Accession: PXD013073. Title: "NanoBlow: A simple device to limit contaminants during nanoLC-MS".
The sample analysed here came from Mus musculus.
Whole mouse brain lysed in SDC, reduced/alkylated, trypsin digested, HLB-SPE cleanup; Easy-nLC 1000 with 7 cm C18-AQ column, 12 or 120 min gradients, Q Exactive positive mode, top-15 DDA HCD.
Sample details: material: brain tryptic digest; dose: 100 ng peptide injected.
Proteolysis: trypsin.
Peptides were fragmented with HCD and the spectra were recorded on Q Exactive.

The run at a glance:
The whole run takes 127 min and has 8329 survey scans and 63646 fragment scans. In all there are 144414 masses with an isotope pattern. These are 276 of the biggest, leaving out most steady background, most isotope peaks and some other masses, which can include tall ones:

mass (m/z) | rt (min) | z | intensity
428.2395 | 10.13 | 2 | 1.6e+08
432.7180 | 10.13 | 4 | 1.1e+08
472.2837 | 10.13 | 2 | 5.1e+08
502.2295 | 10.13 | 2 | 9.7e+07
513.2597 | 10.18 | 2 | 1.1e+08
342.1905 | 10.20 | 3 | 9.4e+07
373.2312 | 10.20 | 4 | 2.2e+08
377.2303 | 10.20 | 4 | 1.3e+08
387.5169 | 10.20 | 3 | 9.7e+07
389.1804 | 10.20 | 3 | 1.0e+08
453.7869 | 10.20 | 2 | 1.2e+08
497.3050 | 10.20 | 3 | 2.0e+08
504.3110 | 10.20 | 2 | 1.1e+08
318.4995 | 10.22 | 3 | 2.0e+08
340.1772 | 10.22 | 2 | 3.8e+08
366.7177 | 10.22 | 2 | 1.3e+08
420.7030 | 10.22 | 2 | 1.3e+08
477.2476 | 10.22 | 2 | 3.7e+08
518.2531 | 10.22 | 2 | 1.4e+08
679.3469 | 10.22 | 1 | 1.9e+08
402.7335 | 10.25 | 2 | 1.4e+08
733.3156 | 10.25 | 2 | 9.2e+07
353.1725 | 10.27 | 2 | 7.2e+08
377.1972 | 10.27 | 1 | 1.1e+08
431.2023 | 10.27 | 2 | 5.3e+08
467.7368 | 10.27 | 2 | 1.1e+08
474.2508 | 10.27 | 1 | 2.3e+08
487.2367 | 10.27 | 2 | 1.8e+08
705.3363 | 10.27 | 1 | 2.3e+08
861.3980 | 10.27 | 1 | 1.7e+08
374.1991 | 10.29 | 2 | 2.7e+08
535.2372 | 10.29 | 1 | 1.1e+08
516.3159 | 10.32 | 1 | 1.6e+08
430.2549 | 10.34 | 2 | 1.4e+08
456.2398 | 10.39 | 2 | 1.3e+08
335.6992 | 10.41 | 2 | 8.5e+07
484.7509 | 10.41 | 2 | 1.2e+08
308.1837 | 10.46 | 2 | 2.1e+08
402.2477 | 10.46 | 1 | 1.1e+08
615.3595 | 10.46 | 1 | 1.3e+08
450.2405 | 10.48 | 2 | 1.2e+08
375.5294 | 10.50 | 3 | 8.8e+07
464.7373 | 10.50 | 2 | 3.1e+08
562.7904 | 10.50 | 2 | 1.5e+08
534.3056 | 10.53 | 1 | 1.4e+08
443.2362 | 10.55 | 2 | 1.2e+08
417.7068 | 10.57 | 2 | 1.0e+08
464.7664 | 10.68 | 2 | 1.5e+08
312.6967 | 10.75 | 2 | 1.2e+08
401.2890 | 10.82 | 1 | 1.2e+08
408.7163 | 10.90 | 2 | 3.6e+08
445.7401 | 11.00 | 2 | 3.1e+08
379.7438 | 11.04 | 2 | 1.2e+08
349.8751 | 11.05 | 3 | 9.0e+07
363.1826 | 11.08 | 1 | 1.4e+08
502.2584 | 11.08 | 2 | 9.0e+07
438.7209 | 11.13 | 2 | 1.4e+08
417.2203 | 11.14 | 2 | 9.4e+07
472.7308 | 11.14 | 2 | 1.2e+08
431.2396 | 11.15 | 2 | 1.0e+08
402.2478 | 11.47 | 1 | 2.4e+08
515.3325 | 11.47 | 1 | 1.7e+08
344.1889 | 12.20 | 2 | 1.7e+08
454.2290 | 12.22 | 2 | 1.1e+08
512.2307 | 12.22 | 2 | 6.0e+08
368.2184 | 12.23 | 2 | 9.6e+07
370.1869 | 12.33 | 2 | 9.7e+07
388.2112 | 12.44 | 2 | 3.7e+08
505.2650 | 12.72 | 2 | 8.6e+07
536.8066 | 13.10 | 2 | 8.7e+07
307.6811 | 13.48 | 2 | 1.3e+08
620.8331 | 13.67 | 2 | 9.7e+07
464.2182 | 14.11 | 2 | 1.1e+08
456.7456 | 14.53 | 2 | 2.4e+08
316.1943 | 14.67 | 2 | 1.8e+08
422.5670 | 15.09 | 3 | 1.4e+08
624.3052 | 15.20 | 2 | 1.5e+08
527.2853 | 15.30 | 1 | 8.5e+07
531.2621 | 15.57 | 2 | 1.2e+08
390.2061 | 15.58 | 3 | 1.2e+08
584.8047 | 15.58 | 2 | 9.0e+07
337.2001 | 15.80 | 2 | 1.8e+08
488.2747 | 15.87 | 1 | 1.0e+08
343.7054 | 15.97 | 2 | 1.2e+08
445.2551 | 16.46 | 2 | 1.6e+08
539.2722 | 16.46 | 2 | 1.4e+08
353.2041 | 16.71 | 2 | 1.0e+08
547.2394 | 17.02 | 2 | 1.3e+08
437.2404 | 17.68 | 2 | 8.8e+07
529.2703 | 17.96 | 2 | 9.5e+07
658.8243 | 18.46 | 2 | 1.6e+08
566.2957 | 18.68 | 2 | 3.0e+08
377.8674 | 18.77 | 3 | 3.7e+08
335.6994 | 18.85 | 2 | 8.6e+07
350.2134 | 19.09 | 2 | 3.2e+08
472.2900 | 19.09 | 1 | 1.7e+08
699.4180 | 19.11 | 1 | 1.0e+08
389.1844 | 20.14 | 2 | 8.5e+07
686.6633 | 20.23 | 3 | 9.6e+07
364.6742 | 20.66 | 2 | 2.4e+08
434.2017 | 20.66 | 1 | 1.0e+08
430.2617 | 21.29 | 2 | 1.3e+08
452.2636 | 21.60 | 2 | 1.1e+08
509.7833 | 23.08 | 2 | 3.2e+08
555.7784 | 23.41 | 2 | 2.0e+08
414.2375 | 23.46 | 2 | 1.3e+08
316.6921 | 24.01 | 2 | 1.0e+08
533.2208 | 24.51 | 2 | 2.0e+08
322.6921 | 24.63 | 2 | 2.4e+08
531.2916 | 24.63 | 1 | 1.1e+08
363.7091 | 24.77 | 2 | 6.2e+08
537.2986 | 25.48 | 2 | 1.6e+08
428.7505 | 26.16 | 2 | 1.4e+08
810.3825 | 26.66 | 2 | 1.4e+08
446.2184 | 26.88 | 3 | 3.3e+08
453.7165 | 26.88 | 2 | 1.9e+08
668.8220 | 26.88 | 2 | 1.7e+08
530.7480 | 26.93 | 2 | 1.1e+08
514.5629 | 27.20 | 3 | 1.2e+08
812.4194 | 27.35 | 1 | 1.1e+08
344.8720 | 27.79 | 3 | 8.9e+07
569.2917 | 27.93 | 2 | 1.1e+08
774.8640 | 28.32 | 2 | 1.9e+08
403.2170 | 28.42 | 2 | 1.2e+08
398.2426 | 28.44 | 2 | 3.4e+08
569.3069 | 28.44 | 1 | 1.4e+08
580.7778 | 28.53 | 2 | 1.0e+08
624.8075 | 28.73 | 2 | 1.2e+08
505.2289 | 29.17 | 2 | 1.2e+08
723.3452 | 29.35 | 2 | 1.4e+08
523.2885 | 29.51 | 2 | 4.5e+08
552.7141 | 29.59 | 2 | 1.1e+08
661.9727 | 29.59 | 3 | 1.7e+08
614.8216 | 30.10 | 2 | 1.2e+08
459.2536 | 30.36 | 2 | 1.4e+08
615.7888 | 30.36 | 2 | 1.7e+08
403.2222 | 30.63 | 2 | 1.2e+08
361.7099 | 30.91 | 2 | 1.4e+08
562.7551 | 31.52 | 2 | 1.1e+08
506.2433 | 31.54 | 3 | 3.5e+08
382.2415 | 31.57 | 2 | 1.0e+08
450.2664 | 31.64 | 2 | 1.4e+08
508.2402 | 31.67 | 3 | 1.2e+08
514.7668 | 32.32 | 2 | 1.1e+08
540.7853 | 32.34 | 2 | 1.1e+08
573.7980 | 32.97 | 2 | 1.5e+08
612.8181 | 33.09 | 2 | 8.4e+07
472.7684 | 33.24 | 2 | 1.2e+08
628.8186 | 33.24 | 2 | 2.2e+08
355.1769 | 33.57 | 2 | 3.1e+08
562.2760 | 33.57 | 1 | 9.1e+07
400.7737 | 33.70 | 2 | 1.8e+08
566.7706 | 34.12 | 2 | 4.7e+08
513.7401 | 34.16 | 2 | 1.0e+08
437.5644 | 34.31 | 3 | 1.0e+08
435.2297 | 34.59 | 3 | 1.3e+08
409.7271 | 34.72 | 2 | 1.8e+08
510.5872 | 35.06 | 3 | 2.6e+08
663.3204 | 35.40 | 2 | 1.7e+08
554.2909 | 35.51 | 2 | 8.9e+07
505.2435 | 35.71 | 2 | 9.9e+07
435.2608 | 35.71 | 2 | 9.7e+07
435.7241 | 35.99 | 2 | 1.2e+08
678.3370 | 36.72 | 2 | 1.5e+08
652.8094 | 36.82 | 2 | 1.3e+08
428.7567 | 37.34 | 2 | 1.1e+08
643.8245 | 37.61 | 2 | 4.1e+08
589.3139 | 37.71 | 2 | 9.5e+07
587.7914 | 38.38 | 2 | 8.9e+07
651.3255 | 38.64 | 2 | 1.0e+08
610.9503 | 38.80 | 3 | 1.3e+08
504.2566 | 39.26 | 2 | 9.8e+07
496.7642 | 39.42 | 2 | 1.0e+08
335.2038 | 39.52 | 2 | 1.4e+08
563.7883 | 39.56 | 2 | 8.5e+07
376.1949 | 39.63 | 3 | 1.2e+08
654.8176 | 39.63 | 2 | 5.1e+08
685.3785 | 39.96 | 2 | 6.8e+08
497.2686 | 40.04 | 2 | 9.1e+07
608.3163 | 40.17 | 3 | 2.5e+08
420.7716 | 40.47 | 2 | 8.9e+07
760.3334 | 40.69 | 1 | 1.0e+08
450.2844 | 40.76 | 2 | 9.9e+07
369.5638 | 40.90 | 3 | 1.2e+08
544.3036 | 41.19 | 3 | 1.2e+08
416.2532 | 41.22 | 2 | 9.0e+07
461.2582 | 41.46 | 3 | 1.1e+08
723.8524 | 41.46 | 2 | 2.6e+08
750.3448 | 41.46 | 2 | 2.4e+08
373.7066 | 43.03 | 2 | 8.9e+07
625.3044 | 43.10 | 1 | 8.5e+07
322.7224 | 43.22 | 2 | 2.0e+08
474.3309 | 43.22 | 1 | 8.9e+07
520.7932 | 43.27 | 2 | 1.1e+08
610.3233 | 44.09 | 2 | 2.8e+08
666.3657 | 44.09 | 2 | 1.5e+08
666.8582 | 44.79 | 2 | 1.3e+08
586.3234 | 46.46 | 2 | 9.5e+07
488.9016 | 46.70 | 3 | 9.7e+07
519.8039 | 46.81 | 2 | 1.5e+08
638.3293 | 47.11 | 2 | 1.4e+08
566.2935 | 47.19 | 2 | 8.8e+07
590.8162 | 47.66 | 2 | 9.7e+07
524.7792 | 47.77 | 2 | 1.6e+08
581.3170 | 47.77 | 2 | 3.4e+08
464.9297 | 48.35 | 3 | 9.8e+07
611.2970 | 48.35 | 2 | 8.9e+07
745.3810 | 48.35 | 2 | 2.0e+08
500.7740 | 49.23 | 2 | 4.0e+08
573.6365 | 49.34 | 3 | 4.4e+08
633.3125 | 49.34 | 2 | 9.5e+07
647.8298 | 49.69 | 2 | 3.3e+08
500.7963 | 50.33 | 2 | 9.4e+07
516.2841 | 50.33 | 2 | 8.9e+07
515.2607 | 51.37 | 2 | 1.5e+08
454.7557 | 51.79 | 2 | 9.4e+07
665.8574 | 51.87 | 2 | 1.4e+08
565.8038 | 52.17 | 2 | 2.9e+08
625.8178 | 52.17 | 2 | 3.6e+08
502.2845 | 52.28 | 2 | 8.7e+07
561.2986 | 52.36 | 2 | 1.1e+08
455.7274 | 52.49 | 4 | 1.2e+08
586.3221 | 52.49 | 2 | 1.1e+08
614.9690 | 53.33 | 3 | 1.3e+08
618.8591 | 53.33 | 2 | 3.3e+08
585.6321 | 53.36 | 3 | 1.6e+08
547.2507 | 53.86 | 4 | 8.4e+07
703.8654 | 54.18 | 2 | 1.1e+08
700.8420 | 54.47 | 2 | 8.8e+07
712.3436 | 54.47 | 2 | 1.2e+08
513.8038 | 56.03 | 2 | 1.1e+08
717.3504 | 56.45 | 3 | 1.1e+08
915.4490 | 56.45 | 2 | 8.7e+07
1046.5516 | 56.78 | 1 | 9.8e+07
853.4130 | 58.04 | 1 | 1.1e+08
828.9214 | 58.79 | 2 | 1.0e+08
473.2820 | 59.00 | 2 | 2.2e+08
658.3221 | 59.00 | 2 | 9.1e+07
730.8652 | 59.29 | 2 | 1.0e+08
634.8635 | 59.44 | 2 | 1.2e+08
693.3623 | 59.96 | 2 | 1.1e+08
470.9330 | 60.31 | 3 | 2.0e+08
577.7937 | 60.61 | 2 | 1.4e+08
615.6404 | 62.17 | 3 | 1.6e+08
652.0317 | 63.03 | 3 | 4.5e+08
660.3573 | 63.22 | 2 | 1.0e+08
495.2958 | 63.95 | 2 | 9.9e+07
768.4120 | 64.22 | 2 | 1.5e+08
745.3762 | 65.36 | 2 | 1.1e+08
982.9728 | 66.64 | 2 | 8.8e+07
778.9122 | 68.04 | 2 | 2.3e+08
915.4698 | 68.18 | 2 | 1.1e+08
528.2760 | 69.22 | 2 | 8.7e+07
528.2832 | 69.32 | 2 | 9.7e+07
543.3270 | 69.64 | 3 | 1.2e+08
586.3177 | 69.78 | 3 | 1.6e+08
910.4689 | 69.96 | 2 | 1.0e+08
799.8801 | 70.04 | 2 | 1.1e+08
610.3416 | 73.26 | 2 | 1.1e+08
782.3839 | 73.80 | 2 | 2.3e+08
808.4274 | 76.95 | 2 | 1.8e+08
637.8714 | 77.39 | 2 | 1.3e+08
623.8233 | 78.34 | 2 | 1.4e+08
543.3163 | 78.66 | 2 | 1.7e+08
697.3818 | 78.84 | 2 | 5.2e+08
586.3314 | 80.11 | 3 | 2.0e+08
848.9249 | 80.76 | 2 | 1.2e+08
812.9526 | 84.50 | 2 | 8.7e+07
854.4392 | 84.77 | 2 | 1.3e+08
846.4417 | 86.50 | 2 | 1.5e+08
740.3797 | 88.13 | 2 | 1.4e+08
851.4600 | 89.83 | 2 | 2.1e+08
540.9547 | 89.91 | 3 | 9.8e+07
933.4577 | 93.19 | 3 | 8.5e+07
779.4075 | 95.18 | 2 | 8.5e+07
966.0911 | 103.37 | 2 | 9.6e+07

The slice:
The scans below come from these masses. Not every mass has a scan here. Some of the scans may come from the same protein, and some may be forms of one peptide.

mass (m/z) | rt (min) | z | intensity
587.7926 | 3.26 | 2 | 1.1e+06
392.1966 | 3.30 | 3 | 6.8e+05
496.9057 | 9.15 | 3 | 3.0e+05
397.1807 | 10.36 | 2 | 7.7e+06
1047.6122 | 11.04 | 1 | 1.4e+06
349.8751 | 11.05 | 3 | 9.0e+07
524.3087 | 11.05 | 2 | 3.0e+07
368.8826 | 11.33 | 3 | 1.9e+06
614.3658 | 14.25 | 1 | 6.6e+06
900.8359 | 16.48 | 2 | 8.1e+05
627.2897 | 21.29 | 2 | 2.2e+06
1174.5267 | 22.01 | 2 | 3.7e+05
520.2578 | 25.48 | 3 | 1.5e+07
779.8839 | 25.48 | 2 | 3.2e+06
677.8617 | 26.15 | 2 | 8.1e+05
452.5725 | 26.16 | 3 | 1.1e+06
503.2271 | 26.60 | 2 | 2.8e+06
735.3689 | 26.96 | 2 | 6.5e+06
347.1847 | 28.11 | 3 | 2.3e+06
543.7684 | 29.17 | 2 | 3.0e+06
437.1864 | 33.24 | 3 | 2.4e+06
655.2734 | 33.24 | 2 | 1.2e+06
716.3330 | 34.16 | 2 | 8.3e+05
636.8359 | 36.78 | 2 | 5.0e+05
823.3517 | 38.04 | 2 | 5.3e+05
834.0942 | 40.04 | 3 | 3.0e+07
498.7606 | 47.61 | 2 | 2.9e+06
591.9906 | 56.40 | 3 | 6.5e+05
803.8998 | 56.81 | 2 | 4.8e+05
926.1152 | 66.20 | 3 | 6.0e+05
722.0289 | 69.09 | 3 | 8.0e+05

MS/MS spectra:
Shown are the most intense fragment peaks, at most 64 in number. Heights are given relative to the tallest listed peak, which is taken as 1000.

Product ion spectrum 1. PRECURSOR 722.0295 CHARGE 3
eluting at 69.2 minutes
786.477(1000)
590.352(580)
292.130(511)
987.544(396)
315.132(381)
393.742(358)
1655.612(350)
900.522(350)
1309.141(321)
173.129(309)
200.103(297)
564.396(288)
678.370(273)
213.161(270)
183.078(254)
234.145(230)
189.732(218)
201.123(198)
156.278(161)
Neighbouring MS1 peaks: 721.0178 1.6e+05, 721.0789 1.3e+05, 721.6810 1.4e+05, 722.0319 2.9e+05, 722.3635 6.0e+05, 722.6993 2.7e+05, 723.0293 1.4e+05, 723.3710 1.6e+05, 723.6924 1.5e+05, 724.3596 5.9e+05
Peak annotations:
234.145 → y2
590.352 → y6
786.477 → y8
393.742 → y8++
900.522 → y9
987.544 → y10
200.103 → b2
315.132 → b3
183.078 → b2-NH3
173.129 → int(TV-CO)
201.123 → int(TV)
292.130 → int(YQ)
Interpretation: AQDAGVYQC[+57.0215]LASNPVGTVVSK [fairly high]
Source protein: Contactin-2 (Cntn2, Q61330)

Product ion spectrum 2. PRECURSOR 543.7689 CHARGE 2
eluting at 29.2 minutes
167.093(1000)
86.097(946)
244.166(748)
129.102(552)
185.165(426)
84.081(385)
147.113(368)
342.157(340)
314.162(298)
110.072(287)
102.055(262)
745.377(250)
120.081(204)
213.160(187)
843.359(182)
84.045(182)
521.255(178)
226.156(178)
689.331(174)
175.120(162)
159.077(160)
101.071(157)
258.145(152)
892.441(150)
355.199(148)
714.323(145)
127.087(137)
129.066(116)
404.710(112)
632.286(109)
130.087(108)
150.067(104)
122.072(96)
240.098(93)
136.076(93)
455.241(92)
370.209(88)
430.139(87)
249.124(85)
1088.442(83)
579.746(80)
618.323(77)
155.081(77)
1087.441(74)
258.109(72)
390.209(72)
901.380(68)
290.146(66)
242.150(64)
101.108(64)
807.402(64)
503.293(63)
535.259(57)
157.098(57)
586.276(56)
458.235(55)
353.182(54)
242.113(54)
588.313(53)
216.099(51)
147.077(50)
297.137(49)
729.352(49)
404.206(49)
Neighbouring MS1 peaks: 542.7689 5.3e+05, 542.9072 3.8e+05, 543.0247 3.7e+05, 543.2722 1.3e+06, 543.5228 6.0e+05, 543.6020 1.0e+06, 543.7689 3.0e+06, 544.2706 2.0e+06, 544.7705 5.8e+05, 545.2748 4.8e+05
Peak annotations:
147.113 → y1
244.166 → y2
632.286 → y6
745.377 → y7
892.441 → y8
342.157 → b2
455.241 → b3
714.323 → b6
843.359 → b7
129.102 → y1-H2O
130.087 → y1-NH3
226.156 → y2-H2O
355.199 → y3-H2O
167.093 → a1
314.162 → a2
535.259 → prec-NH3++
258.145 → int(ISG)
84.045 → imm(E-H2O)
84.081 → imm(K-NH3)
86.097 → imm(L/I)
101.108 → imm(K)
102.055 → imm(E)
110.072 → imm(H)
120.081 → imm(F)
Interpretation: H[+57.0215]FISGDEPK [low]; alternatively [+57.0215]-HFISGDEPK [very low]
Source protein: 2',3'-cyclic-nucleotide 3'-phosphodiesterase (Cnp, P16330)

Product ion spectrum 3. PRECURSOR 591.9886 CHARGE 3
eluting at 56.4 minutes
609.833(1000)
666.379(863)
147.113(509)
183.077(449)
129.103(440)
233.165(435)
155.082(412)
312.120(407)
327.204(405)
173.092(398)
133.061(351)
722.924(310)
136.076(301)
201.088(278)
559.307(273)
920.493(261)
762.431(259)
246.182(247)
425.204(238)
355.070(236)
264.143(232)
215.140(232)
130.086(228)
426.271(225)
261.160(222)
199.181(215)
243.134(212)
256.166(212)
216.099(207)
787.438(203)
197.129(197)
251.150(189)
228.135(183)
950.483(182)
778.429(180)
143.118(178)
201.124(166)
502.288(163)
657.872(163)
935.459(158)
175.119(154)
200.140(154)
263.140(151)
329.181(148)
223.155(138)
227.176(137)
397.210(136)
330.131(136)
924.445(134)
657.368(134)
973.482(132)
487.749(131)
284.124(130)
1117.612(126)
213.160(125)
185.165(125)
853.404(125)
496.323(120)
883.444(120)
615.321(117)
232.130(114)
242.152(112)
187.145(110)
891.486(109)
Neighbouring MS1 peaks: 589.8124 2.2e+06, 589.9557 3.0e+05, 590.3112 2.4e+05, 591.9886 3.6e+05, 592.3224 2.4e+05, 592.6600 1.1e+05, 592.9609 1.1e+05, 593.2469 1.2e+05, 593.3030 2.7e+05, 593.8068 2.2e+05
Peak annotations:
147.113 → y1
246.182 → y2
496.323 → y4
762.431 → y6
502.288 → y8++
1117.612 → y9
559.307 → y9++
609.833 → y10++
666.379 → y11++
722.924 → y12++
787.438 → y13++
201.088 → b2
330.131 → b3
129.103 → y1-H2O
130.086 → y1-NH3
657.368 → y11-H2O++
657.872 → y11-NH3++
778.429 → y13-H2O++
183.077 → b2-H2O
312.120 → b3-H2O
425.204 → b4-H2O
173.092 → a2
185.165 → int(IV-CO)
187.145 → int(LT-CO)
197.129 → int(LT-H2O)
199.181 → int(LL-CO)
200.140 → int(NL-CO)
213.160 → int(IV)
215.140 → int(LT)
216.099 → int(TN)
223.155 → int(HI-CO)
227.176 → int(LL)
228.135 → int(NL)
242.152 → int(LQ)
243.134 → int(EL)
251.150 → int(HI)
329.181 → int(LTN)
Interpretation: EAELLTNLQHEHIVK [high]
Source protein: BDNF/NT-3 growth factors receptor (Ntrk2, P15209) (or a close relative)

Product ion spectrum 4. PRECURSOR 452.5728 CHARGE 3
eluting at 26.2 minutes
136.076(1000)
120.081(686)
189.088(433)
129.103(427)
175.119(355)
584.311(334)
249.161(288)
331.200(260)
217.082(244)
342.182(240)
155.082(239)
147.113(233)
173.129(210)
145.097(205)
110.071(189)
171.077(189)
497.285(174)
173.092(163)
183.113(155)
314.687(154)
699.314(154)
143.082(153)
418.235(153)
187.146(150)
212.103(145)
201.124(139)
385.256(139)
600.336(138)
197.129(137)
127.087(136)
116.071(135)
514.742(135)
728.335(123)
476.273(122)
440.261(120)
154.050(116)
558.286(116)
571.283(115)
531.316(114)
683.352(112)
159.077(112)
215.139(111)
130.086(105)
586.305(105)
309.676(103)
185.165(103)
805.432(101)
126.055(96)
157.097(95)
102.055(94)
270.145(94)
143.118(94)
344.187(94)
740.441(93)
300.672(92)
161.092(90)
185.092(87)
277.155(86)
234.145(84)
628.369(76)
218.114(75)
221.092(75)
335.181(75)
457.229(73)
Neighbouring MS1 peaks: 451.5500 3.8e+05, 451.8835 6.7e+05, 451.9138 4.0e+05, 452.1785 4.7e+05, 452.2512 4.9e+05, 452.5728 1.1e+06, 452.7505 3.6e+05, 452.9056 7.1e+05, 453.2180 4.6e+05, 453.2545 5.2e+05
Peak annotations:
147.113 → y1
234.145 → y2
331.200 → y3
418.235 → y4
531.316 → y5
628.369 → y6
314.687 → y6++
728.335 → b7
129.103 → y1-H2O
130.086 → y1-NH3
157.097 → y3-H2O++
110.071 → imm(H)
136.076 → imm(Y)
Interpretation: PYHATTGPLSPSK [high]
Source protein: Gap junction alpha-1 protein (Gja1, P23242)

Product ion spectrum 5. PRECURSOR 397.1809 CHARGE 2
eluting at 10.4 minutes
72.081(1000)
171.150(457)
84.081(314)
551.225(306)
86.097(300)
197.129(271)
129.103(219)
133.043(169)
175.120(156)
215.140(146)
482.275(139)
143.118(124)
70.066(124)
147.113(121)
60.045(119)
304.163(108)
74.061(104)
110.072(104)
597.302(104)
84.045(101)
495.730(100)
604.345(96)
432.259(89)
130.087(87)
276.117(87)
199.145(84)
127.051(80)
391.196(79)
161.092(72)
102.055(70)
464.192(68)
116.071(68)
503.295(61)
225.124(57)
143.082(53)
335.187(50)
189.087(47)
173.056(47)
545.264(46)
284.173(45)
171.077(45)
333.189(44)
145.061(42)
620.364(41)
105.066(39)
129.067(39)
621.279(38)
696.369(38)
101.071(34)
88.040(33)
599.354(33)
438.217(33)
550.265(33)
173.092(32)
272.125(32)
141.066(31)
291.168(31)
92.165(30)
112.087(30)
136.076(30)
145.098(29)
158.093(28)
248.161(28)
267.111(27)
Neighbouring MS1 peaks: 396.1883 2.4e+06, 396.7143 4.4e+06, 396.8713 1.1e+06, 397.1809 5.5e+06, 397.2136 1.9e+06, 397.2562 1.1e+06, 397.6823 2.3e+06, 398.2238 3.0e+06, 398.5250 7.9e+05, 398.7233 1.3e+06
Peak annotations:
147.113 → y1
291.168 → y3
550.265 → y5
129.103 → y1-H2O
130.087 → y1-NH3
102.055 → a1
60.045 → imm(S)
72.081 → imm(V)
84.045 → imm(E-H2O)
84.081 → imm(K-NH3)
133.043 → imm(C(cam))
Interpretation: ENVC[+57.0215]SGK [low]; alternatively QDMGNTK [very low]
Source protein: C-C motif chemokine 28 (Ccl28, Q9JIL2), if the peptide is right

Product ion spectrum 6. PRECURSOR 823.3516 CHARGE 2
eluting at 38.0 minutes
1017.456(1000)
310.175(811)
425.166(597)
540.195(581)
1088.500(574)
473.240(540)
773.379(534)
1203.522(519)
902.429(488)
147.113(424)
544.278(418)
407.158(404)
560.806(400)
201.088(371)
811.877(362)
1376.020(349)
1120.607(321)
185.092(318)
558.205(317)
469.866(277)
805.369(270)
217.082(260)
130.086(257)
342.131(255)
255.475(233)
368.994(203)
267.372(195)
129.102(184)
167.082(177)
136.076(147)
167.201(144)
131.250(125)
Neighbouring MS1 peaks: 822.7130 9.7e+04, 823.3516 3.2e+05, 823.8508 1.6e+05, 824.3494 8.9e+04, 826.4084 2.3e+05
Peak annotations:
147.113 → y1
310.175 → y2
473.240 → y3
544.278 → y4
773.379 → y6
902.429 → y7
1017.456 → y8
1088.500 → y9
1203.522 → y10
342.131 → b3
558.205 → b5
129.102 → y1-H2O
130.086 → y1-NH3
425.166 → b4-H2O
540.195 → b5-H2O
217.082 → int(TD)
136.076 → imm(Y)
Interpretation: [-17.0265]-QETTDADETQAYYK [high]
Source protein: Ermin (Ermn, Q5EBJ4)

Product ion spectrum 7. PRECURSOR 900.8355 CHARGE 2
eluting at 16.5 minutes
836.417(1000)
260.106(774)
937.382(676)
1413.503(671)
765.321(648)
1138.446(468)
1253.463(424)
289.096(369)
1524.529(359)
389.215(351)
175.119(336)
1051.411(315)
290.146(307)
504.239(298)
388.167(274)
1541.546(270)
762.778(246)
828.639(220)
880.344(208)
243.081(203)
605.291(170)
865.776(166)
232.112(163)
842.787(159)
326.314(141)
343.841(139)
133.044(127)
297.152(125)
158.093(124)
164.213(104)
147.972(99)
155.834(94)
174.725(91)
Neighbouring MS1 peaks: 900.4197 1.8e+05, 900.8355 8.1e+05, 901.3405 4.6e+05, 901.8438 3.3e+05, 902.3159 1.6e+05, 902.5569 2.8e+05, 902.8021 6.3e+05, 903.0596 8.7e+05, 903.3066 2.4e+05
Peak annotations:
175.119 → y1
290.146 → y2
389.215 → y3
504.239 → y4
605.291 → y5
765.321 → y6
880.344 → y7
937.382 → y8
1051.411 → y9
1138.446 → y10
1253.463 → y11
1413.503 → y12
1541.546 → y13
260.106 → b2
388.167 → b3
158.093 → y1-NH3
1524.529 → y13-NH3
762.778 → y13-NH3++
842.787 → y14-NH3++
232.112 → a2
289.096 → int(C[+57.0215]Q)
133.044 → imm(C(cam))
Interpretation: VC[+57.0215]QC[+57.0215]DSNGDC[+57.0215]TDVDR [high]
Source protein: Cadherin-2 (Cdh2, P15116)

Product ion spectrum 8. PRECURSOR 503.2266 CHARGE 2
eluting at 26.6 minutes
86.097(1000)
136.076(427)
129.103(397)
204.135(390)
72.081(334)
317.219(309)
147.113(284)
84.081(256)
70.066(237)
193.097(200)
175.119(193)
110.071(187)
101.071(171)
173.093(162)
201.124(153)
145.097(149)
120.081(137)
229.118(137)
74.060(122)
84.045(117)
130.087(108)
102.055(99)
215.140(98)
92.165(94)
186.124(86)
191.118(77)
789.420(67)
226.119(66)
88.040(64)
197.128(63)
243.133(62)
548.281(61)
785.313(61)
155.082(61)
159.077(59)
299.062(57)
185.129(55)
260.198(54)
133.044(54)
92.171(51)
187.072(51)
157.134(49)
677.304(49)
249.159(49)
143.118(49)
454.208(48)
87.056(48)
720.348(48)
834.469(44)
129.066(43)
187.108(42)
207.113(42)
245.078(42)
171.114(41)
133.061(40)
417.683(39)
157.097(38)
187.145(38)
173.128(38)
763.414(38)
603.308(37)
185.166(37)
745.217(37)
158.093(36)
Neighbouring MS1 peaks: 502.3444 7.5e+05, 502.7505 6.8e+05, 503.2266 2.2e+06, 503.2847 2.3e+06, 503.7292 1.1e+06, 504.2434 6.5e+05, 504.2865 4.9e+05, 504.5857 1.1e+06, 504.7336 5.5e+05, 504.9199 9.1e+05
Peak annotations: no assignments
Interpretation: none found

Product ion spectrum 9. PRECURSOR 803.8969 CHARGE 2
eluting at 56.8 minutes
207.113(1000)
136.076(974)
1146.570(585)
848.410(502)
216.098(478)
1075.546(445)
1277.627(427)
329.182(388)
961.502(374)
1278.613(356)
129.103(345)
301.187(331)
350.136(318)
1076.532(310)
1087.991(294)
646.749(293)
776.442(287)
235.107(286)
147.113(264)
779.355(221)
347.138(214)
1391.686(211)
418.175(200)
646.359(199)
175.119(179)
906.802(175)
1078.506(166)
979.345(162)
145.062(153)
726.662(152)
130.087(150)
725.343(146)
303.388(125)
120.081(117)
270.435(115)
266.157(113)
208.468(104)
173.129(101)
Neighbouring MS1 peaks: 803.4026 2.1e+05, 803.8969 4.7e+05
Peak annotations:
175.119 → y1
646.359 → y5
848.410 → y7
961.502 → y8
1075.546 → y9
1146.570 → y10
1277.627 → y11
145.062 → b2
216.098 → b3
329.182 → b4
301.187 → a4
Interpretation: SGAIMANLSDTEIQR picked at isotope +1 [medium]
Source protein: Liprin-alpha-3 (Ppfia3, P60469), if the peptide is right

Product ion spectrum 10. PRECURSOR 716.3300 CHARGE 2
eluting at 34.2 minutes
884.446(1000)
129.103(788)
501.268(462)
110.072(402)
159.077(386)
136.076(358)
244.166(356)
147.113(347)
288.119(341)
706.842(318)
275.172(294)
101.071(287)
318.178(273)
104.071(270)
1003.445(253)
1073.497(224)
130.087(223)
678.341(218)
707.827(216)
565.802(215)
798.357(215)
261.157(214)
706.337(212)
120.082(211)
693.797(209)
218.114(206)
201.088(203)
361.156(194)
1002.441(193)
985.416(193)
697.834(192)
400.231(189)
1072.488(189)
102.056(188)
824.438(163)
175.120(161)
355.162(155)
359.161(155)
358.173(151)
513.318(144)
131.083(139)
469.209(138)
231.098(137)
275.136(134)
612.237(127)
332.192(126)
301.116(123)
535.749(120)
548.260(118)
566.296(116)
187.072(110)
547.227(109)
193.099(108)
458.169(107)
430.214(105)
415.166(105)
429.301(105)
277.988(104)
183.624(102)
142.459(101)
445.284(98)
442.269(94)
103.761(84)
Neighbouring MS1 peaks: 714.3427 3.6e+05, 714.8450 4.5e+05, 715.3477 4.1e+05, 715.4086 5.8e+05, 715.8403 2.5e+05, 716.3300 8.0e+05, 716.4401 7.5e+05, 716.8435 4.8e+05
Peak annotations:
147.113 → y1
261.157 → y2
332.192 → y3
548.260 → y5
798.357 → y7
1002.441 → y9
1073.497 → y10
159.077 → b2
288.119 → b3
359.161 → b4
985.416 → b10
129.103 → y1-H2O
130.087 → y1-NH3
469.209 → b6-H2O
131.083 → a2
301.116 → int(DAN)
120.082 → imm(F)
136.076 → imm(Y)
Interpretation: TGQ[+0.9840]AAGFSYTDANK [fairly high]
Source protein: Cytochrome c, somatic (Cycs, P62897)

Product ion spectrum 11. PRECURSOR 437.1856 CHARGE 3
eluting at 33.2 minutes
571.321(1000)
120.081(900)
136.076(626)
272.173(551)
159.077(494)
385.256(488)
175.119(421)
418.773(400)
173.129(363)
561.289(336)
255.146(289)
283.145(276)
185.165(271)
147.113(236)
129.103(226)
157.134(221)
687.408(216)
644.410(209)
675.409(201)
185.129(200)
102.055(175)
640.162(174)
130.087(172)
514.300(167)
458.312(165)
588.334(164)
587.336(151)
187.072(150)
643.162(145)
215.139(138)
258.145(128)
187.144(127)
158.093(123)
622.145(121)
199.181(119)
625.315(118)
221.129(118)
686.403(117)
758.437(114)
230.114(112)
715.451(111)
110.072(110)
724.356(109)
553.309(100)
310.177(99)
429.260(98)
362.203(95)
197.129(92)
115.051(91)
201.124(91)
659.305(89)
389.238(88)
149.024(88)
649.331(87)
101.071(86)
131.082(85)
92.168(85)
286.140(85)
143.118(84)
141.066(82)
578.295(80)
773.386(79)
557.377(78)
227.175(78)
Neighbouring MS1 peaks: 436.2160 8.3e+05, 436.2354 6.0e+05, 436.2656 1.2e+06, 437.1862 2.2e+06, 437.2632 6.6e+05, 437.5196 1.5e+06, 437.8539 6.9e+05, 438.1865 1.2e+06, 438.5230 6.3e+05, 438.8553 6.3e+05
Peak annotations:
175.119 → y1
272.173 → y2
385.256 → y3
514.300 → y4
571.321 → y5
115.051 → b2
158.093 → y1-NH3
255.146 → y2-NH3
553.309 → y5-H2O
622.145 → b7-H2O
286.140 → int(VGE)
101.071 → imm(Q)
102.055 → imm(E)
Interpretation: GGSQGEAVGELPR + an iron(III) ion in place of three protons (+52.911 Da) (site open) [fairly high]
Source protein: 2',3'-cyclic-nucleotide 3'-phosphodiesterase (Cnp, P16330)

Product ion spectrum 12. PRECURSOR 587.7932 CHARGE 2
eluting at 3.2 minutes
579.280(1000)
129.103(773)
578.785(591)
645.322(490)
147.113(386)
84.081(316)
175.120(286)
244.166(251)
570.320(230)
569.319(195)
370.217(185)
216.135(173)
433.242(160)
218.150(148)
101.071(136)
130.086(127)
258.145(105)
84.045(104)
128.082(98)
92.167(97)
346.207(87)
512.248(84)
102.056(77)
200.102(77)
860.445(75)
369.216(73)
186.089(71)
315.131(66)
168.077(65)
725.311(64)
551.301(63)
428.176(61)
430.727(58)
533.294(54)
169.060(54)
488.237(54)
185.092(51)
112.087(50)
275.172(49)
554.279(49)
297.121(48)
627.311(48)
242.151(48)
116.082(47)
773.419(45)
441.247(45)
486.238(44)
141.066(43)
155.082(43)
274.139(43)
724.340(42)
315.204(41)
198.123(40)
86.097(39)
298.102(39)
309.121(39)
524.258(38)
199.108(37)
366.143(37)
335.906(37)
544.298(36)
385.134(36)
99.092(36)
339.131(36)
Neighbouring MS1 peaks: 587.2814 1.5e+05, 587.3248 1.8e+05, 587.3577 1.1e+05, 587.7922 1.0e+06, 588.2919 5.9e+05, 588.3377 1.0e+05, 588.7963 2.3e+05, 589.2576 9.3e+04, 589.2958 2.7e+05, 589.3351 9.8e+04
Peak annotations:
147.113 → y1
218.150 → y2
346.207 → y3
433.242 → y4
645.322 → y6
773.419 → y7
860.445 → y8
430.727 → y8++
186.089 → b2
315.131 → b3
627.311 → b6
129.103 → y1-H2O
130.086 → y1-NH3
486.238 → y9-H2O++
168.077 → b2-H2O
169.060 → b2-NH3
297.121 → b3-H2O
298.102 → b3-NH3
385.134 → b4-NH3
512.248 → b5-H2O
725.311 → b7-NH3
101.071 → a1
578.785 → prec-H2O++
579.280 → prec-NH3++
198.123 → int(SK-H2O)
200.102 → int(QA)
216.135 → int(SK)
428.176 → int(PDSQ)
84.045 → imm(E-H2O)
84.081 → imm(K-NH3)
102.056 → imm(E)
Interpretation: QGESKPDSQAK [high]
Source protein: Transcription elongation factor A protein-like 5 (Tceal5, Q8CCT4) (or a close relative)

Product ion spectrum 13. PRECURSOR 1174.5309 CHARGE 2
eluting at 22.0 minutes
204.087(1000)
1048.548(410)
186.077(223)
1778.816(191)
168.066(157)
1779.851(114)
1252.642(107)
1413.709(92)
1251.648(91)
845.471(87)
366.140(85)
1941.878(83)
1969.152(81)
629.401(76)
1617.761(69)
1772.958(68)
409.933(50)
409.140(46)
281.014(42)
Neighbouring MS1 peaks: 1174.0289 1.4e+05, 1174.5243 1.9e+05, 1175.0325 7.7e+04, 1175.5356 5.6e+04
Peak annotations: no assignments
Interpretation: no peptide assigned

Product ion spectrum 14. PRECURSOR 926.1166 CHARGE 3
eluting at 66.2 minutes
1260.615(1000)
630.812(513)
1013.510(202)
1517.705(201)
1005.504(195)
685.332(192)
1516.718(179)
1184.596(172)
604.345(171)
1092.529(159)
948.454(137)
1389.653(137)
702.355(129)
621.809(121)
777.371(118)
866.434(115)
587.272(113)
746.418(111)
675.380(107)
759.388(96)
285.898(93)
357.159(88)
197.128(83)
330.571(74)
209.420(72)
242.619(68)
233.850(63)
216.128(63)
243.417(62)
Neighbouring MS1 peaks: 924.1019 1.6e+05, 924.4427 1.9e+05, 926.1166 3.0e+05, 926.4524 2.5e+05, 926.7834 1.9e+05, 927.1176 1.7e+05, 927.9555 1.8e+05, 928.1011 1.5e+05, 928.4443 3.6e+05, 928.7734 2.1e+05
Peak annotations:
604.345 → y5
675.380 → y6
746.418 → y7
1005.504 → y10
1092.529 → y11
1260.615 → y13
630.812 → y13++
1389.653 → y14
866.434 → b9
1013.510 → b10
587.272 → b11++
1516.718 → b14
621.809 → y13-H2O++
685.332 → b13-H2O++
Interpretation: LSSGEHIAAFC[+57.0215]LTEPASGSDAASIQTR [fairly high]
Source protein: Complex I assembly factor ACAD9, mitochondrial (Acad9, Q8JZN5)

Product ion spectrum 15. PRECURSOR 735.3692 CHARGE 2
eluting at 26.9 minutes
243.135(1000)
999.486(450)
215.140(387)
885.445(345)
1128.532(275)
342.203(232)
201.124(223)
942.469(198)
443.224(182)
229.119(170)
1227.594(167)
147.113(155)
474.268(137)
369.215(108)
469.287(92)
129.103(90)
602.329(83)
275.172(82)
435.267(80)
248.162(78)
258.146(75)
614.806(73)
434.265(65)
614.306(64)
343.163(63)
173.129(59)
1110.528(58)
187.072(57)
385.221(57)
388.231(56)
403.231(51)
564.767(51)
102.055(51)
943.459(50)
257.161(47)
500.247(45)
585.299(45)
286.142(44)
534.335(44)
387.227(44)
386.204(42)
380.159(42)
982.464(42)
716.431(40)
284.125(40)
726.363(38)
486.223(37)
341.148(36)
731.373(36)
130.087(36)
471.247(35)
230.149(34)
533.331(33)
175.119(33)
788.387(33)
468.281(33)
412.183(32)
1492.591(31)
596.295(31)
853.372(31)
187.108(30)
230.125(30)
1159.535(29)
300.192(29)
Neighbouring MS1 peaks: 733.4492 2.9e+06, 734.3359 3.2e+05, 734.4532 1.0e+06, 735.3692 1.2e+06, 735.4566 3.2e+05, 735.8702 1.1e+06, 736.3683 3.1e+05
Peak annotations:
147.113 → y1
275.172 → y2
403.231 → y3
474.268 → y4
602.329 → y5
731.373 → y6
788.387 → y7
885.445 → y8
443.224 → y8++
942.469 → y9
999.486 → y10
500.247 → y10++
1128.532 → y11
564.767 → y11++
1227.594 → y12
614.306 → y12++
243.135 → b2
342.203 → b3
471.247 → b4
129.103 → y1-H2O
130.087 → y1-NH3
257.161 → y2-H2O
258.146 → y2-NH3
385.221 → y3-H2O
386.204 → y3-NH3
982.464 → y10-NH3
1110.528 → y11-H2O
215.140 → a2
726.363 → prec-H2O++
187.072 → int(EG)
201.124 → int(EV-CO)
229.119 → int(EV)
284.125 → int(PGE)
286.142 → int(VEG)
341.148 → int(EGGP)
343.163 → int(VEGG)
412.183 → int(PGEQ)
102.055 → imm(E)
230.125 → int(EV) iso1
614.806 → y12++ iso1
Interpretation: LEVEGGPGEQAQQK [high]
Source protein: Transcription elongation factor A protein-like 5 (Tceal5, Q8CCT4)

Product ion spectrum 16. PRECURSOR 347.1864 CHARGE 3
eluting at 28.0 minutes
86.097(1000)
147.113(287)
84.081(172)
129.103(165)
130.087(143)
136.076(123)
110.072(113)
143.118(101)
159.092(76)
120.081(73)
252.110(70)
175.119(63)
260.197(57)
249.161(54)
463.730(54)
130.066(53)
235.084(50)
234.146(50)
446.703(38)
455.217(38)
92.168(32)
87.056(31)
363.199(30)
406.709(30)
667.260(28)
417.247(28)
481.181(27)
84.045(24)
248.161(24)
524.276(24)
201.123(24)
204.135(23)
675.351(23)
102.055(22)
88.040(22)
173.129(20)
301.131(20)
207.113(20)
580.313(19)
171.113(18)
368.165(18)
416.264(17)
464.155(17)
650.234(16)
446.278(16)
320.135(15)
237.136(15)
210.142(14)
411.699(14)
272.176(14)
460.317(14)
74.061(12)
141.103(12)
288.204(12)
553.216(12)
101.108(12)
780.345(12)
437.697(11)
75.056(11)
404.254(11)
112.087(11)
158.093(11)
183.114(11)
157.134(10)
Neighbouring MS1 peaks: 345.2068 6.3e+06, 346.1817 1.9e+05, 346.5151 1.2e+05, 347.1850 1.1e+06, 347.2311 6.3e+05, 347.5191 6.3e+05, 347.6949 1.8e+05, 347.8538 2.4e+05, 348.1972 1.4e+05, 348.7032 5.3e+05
Peak annotations:
147.113 → y1
74.061 → y1++
260.197 → y2
446.278 → y3
675.351 → y5
406.709 → y6++
463.730 → y7++
780.345 → b6
129.103 → y1-H2O
130.087 → y1-NH3
455.217 → y7-NH3++
252.110 → int(NH)
481.181 → int(NHND)
553.216 → int(HNDW)
84.081 → imm(K-NH3)
86.097 → imm(L/I)
87.056 → imm(N)
88.040 → imm(D)
101.108 → imm(K)
110.072 → imm(H)
159.092 → imm(W)
Interpretation: LNHNDWIK [high]
Source protein: V-type proton ATPase subunit C 1 (Atp6v1c1, Q9Z1G3)

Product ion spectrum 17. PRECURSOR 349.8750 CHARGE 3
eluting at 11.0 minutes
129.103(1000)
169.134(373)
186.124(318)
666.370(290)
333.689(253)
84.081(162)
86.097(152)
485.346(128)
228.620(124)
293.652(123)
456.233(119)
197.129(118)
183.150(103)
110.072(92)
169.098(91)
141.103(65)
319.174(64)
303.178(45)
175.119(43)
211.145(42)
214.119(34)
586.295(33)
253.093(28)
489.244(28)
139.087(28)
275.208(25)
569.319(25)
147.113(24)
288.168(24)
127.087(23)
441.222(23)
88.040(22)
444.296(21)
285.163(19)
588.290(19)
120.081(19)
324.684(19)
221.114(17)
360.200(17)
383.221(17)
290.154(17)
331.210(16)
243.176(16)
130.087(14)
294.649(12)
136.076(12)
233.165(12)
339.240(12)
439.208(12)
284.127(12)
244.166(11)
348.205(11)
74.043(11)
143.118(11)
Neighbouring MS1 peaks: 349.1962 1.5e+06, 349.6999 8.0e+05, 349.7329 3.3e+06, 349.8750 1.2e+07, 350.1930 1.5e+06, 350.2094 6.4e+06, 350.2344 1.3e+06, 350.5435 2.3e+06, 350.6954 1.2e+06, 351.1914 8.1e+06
Peak annotations:
175.119 → y1
319.174 → y3
456.233 → y4
228.620 → y4++
569.319 → y5
285.163 → y5++
666.370 → y6
333.689 → y6++
383.221 → y7++
288.168 → y8+++
186.124 → b2
439.208 → y4-NH3
324.684 → y6-H2O++
169.098 → b2-NH3
348.205 → int(PIH)
84.081 → imm(K-NH3)
86.097 → imm(L/I)
110.072 → imm(H)
Interpretation: GKPVPIHGSR [high]
Source protein: 2',3'-cyclic-nucleotide 3'-phosphodiesterase (Cnp, P16330)

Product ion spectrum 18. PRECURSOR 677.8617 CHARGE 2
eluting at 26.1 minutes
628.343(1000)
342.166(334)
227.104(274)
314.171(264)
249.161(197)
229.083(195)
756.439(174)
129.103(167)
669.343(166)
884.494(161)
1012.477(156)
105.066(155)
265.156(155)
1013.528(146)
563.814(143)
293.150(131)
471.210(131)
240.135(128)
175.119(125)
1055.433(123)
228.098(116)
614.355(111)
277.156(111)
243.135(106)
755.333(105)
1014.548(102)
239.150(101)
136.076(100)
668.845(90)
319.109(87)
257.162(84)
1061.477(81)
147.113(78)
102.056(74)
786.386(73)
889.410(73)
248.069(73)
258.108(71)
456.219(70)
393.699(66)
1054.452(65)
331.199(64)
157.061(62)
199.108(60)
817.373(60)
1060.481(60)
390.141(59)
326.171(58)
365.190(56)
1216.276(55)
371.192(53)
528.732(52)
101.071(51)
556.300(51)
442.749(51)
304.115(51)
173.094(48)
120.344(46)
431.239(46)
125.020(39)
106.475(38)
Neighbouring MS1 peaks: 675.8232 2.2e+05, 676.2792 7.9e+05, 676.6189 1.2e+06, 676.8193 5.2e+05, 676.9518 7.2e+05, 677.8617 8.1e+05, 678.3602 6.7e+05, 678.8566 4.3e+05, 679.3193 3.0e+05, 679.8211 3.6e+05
Peak annotations:
175.119 → y1
628.343 → y6
756.439 → y7
884.494 → y8
442.749 → y8++
1013.528 → y9
563.814 → y10++
229.083 → b2
342.166 → b3
471.210 → b4
314.171 → a3
668.845 → prec-H2O++
669.343 → prec-NH3++
199.108 → int(PT)
243.135 → int(EI)
257.162 → int(QK)
258.108 → int(EQ)
371.192 → int(IEQ)
101.071 → imm(Q)
102.056 → imm(E)
Interpretation: [+42.0106]-GEIEQKPTPASR [high]
Source protein: FERM, ARHGEF and pleckstrin domain-containing protein 1 (Farp1, F8VPU2)

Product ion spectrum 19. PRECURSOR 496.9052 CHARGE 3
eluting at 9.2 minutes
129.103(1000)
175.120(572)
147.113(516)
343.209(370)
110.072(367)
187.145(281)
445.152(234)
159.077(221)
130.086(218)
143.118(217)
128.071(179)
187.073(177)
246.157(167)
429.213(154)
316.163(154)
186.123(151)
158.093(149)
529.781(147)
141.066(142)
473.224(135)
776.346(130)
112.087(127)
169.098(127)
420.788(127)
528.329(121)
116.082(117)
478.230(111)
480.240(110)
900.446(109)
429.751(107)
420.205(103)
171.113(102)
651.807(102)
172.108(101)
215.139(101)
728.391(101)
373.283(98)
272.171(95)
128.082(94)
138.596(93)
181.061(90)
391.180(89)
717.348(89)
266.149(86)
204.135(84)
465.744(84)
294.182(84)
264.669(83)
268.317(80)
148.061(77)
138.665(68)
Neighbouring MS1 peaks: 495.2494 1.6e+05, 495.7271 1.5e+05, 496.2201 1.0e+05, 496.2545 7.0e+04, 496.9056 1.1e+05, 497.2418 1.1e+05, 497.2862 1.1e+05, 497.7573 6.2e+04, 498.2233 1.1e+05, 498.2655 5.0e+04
Peak annotations:
175.120 → y1
246.157 → y2
343.209 → y3
172.108 → y3++
528.329 → y5
264.669 → y5++
728.391 → y7
465.744 → y9++
529.781 → y10++
651.807 → y12++
473.224 → y13+++
187.073 → b2
158.093 → y1-NH3
159.077 → a2
112.087 → imm(R-NH3)
Interpretation: ADEDKSDAEGKPAR [high]
Source protein: Transcription elongation factor A protein-like 5 (Tceal5, Q8CCT4)

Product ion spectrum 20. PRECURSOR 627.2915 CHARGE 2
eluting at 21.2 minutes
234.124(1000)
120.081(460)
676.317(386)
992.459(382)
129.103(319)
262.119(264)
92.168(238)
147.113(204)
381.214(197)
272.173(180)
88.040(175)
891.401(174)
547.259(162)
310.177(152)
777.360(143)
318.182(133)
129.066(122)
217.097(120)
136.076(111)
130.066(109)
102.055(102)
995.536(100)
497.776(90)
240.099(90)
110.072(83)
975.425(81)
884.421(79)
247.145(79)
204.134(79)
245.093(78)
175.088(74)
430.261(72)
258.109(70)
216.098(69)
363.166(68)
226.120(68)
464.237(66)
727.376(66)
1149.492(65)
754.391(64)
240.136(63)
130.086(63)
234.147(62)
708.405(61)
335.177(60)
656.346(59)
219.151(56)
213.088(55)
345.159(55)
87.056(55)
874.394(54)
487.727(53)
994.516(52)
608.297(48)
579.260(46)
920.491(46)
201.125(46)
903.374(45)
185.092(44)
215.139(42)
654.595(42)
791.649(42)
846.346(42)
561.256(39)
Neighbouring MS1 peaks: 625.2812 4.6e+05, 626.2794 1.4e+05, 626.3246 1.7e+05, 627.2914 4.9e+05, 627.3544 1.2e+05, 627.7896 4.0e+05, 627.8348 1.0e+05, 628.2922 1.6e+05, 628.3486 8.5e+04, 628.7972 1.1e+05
Peak annotations:
147.113 → y1
464.237 → y4
579.260 → y5
676.317 → y6
777.360 → y7
891.401 → y8
992.459 → y9
262.119 → b2
363.166 → b3
129.103 → y1-H2O
130.086 → y1-NH3
561.256 → y5-H2O
874.394 → y8-NH3
975.425 → y9-NH3
487.727 → y9-H2O++
245.093 → b2-NH3
345.159 → b3-H2O
87.056 → a1
234.124 → a2
335.177 → a3
185.092 → int(PD-CO)
213.088 → int(PD)
216.098 → int(TN)
88.040 → imm(D)
102.055 → imm(E)
120.081 → imm(F)
Interpretation: NFTNTPDESTK [high]
Source protein: Protein IMPACT (Impact, O55091)

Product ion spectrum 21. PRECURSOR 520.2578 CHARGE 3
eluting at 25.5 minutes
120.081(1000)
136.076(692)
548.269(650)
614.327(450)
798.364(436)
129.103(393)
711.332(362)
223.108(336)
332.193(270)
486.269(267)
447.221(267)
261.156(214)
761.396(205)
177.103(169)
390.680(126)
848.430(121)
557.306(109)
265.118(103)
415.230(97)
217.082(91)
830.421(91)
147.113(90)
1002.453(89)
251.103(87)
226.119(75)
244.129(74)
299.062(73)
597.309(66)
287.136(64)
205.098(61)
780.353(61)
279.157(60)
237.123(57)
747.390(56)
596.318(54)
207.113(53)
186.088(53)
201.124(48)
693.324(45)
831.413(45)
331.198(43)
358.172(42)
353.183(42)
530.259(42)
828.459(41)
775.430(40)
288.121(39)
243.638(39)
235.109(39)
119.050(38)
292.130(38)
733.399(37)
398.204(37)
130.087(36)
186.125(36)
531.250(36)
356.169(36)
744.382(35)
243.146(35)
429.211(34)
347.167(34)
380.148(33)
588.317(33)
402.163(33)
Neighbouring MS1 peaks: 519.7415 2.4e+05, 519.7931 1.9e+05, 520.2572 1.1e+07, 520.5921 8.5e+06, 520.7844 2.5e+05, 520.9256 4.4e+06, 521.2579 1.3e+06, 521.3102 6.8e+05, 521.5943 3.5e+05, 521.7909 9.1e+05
Compared with scan 10, the neutral mass is about 127.11 Da heavier. Shared peaks include scan 10's y1, y2, y3, y5, y7 and y9. Shifted by that mass: scan 10's b3 to 415.230 (b4 here), b4 to 486.269 (b5 here).
Peak annotations:
147.113 → y1
261.156 → y2
332.193 → y3
447.221 → y4
548.269 → y5
711.332 → y6
356.169 → y6++
798.364 → y7
1002.453 → y9
415.230 → b4
486.269 → b5
243.638 → b5++
557.306 → b6
279.157 → b6++
614.327 → b7
761.396 → b8
848.430 → b9
129.103 → y1-H2O
130.087 → y1-NH3
243.146 → y2-H2O
244.129 → y2-NH3
429.211 → y4-H2O
530.259 → y5-H2O
693.324 → y6-H2O
347.167 → y6-H2O++
780.353 → y7-H2O
390.680 → y7-H2O++
398.204 → b4-NH3
596.318 → b7-H2O
830.421 → b9-H2O
733.399 → a8
177.103 → int(GF-CO)
186.088 → int(GQ)
205.098 → int(GF)
207.113 → int(FS-CO)
217.082 → int(TD)
223.108 → int(SY-CO)
235.109 → int(FS)
237.123 → int(YT-CO)
251.103 → int(SY)
265.118 → int(YT)
287.136 → int(TGQ)
288.121 → int(TDA)
292.130 → int(GFS)
358.172 → int(TGQA)
380.148 → int(YTD)
402.163 → int(TDAN)
120.081 → imm(F)
136.076 → imm(Y)
Interpretation: KTGQAAGFSYTDANK [high]
Source protein: Cytochrome c, somatic (Cycs, P62897)

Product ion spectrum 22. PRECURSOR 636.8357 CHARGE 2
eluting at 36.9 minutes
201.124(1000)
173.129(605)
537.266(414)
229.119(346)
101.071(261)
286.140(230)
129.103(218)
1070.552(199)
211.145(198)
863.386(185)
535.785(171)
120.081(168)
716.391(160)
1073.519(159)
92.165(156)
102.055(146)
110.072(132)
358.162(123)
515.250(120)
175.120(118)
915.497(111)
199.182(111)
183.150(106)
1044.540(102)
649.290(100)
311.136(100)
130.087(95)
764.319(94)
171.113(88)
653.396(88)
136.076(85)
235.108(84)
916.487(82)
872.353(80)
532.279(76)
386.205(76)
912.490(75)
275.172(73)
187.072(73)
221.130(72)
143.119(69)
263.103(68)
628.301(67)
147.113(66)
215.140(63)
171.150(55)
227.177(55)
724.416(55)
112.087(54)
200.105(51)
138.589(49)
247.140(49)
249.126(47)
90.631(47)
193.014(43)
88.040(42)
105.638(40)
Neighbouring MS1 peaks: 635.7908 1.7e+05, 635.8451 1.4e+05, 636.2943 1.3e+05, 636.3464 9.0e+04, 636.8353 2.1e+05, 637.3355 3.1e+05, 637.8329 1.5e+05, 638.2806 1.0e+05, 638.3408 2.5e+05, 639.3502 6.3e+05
Peak annotations:
147.113 → y1
275.172 → y2
532.279 → y4
716.391 → y6
915.497 → y8
1044.540 → y9
229.119 → b2
358.162 → b3
628.301 → b6
129.103 → y1-H2O
130.087 → y1-NH3
386.205 → y3-H2O
515.250 → y4-NH3
88.040 → a1
201.124 → a2
101.071 → imm(Q)
102.055 → imm(E)
Interpretation: DIEAQALQEQK [fairly high]
Source protein: Isoform 5 of Ankyrin-1 (Ank1, Q02357-5) (or a close relative)

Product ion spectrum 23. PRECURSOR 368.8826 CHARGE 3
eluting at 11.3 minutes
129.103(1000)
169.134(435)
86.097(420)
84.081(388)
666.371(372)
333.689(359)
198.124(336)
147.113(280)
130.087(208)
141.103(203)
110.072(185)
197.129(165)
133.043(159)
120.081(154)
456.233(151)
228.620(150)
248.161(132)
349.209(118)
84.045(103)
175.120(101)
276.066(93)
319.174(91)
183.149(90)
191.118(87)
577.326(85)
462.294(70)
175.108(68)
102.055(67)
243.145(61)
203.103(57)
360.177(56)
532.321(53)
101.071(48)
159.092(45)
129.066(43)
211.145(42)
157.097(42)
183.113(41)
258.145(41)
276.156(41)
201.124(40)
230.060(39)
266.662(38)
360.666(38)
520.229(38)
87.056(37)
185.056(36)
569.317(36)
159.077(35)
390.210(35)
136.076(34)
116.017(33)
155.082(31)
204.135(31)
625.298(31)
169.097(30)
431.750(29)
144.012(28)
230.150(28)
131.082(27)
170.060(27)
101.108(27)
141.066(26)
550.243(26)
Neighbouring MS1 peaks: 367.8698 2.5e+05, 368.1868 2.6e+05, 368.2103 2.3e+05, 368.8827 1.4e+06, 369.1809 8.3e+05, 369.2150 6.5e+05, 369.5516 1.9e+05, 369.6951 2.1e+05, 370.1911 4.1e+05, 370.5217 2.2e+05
Peak annotations:
175.120 → y1
319.174 → y3
456.233 → y4
228.620 → y4++
569.317 → y5
666.371 → y6
333.689 → y6++
431.750 → y8++
243.145 → b2
276.156 → y5-H2O++
87.056 → a1
84.081 → imm(K-NH3)
86.097 → imm(L/I)
101.108 → imm(K)
110.072 → imm(H)
Interpretation: [+57.0215]-GKPVPIHGSR [low]; alternatively GK[+57.0215]PVPIHGSR [very low]
Source protein: 2',3'-cyclic-nucleotide 3'-phosphodiesterase (Cnp, P16330), if the peptide is right

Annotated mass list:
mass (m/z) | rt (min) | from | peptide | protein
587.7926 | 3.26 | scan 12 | QGESKPDSQAK | Tceal5 (or a close relative)
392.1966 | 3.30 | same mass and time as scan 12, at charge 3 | QGESKPDSQAK | Tceal5 (or a close relative)
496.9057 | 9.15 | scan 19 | ADEDKSDAEGKPAR | Tceal5
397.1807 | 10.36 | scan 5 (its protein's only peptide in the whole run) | ENVC[+57.0215]SGK (uncertain) | Ccl28, if the peptide is right (rests on one peptide)
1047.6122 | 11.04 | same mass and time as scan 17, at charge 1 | GKPVPIHGSR | Cnp
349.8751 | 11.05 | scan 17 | GKPVPIHGSR | Cnp
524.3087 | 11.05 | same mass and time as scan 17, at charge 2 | GKPVPIHGSR | Cnp
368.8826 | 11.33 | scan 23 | [+57.0215]-GKPVPIHGSR (only a guess) | Cnp, if the peptide is right
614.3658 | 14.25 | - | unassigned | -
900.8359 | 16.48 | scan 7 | VC[+57.0215]QC[+57.0215]DSNGDC[+57.0215]TDVDR | Cdh2
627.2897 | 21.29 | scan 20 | NFTNTPDESTK | Impact
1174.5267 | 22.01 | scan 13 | unassigned | -
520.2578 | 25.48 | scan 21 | KTGQAAGFSYTDANK | Cycs
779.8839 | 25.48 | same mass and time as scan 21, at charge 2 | KTGQAAGFSYTDANK | Cycs
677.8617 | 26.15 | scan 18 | [+42.0106]-GEIEQKPTPASR | Farp1
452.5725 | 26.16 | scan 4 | PYHATTGPLSPSK | Gja1
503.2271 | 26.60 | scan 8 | unassigned | -
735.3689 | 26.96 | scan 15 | LEVEGGPGEQAQQK | Tceal5
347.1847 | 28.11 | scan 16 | LNHNDWIK | Atp6v1c1
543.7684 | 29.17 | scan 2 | H[+57.0215]FISGDEPK (site uncertain) | Cnp
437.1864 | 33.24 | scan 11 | GGSQGEAVGELPR with an iron(III) ion in place of three protons (+52.911 Da); the site is not settled | Cnp
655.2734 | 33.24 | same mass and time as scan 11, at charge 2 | GGSQGEAVGELPR + an iron(III) ion in place of three protons (+52.911 Da) (site open) | Cnp
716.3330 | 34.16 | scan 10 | TGQ[+0.9840]AAGFSYTDANK | Cycs
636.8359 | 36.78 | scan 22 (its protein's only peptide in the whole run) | DIEAQALQEQK | Ank1 (or a close relative) (rests on one peptide)
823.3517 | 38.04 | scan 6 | [-17.0265]-QETTDADETQAYYK | Ermn
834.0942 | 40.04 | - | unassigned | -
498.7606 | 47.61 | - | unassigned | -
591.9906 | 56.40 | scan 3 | EAELLTNLQHEHIVK | Ntrk2 (or a close relative)
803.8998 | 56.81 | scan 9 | SGAIMANLSDTEIQR picked at isotope +1 (uncertain) | Ppfia3, if the peptide is right
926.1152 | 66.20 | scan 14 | LSSGEHIAAFC[+57.0215]LTEPASGSDAASIQTR | Acad9
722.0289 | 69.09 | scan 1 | AQDAGVYQC[+57.0215]LASNPVGTVVSK | Cntn2

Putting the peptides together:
- Scans 2, 11 and 17: 3 peptides of 2',3'-cyclic-nucleotide 3'-phosphodiesterase (Cnp, P16330). These scans cover residues 224-232, 356-368 and 400-409 of its 420 residues. Scan 23 may belong here too.
- Scans 10 and 21: 2 peptides of Cytochrome c, somatic (Cycs, P62897). These scans cover residues 40-54 of its 105 residues.
- Scans 12, 15 and 19: 3 peptides of Transcription elongation factor A protein-like 5 (Tceal5, Q8CCT4). These scans cover residues 30-43, 47-60 and 78-88 of its 200 residues. 1 of the peptides could also come from a close relative.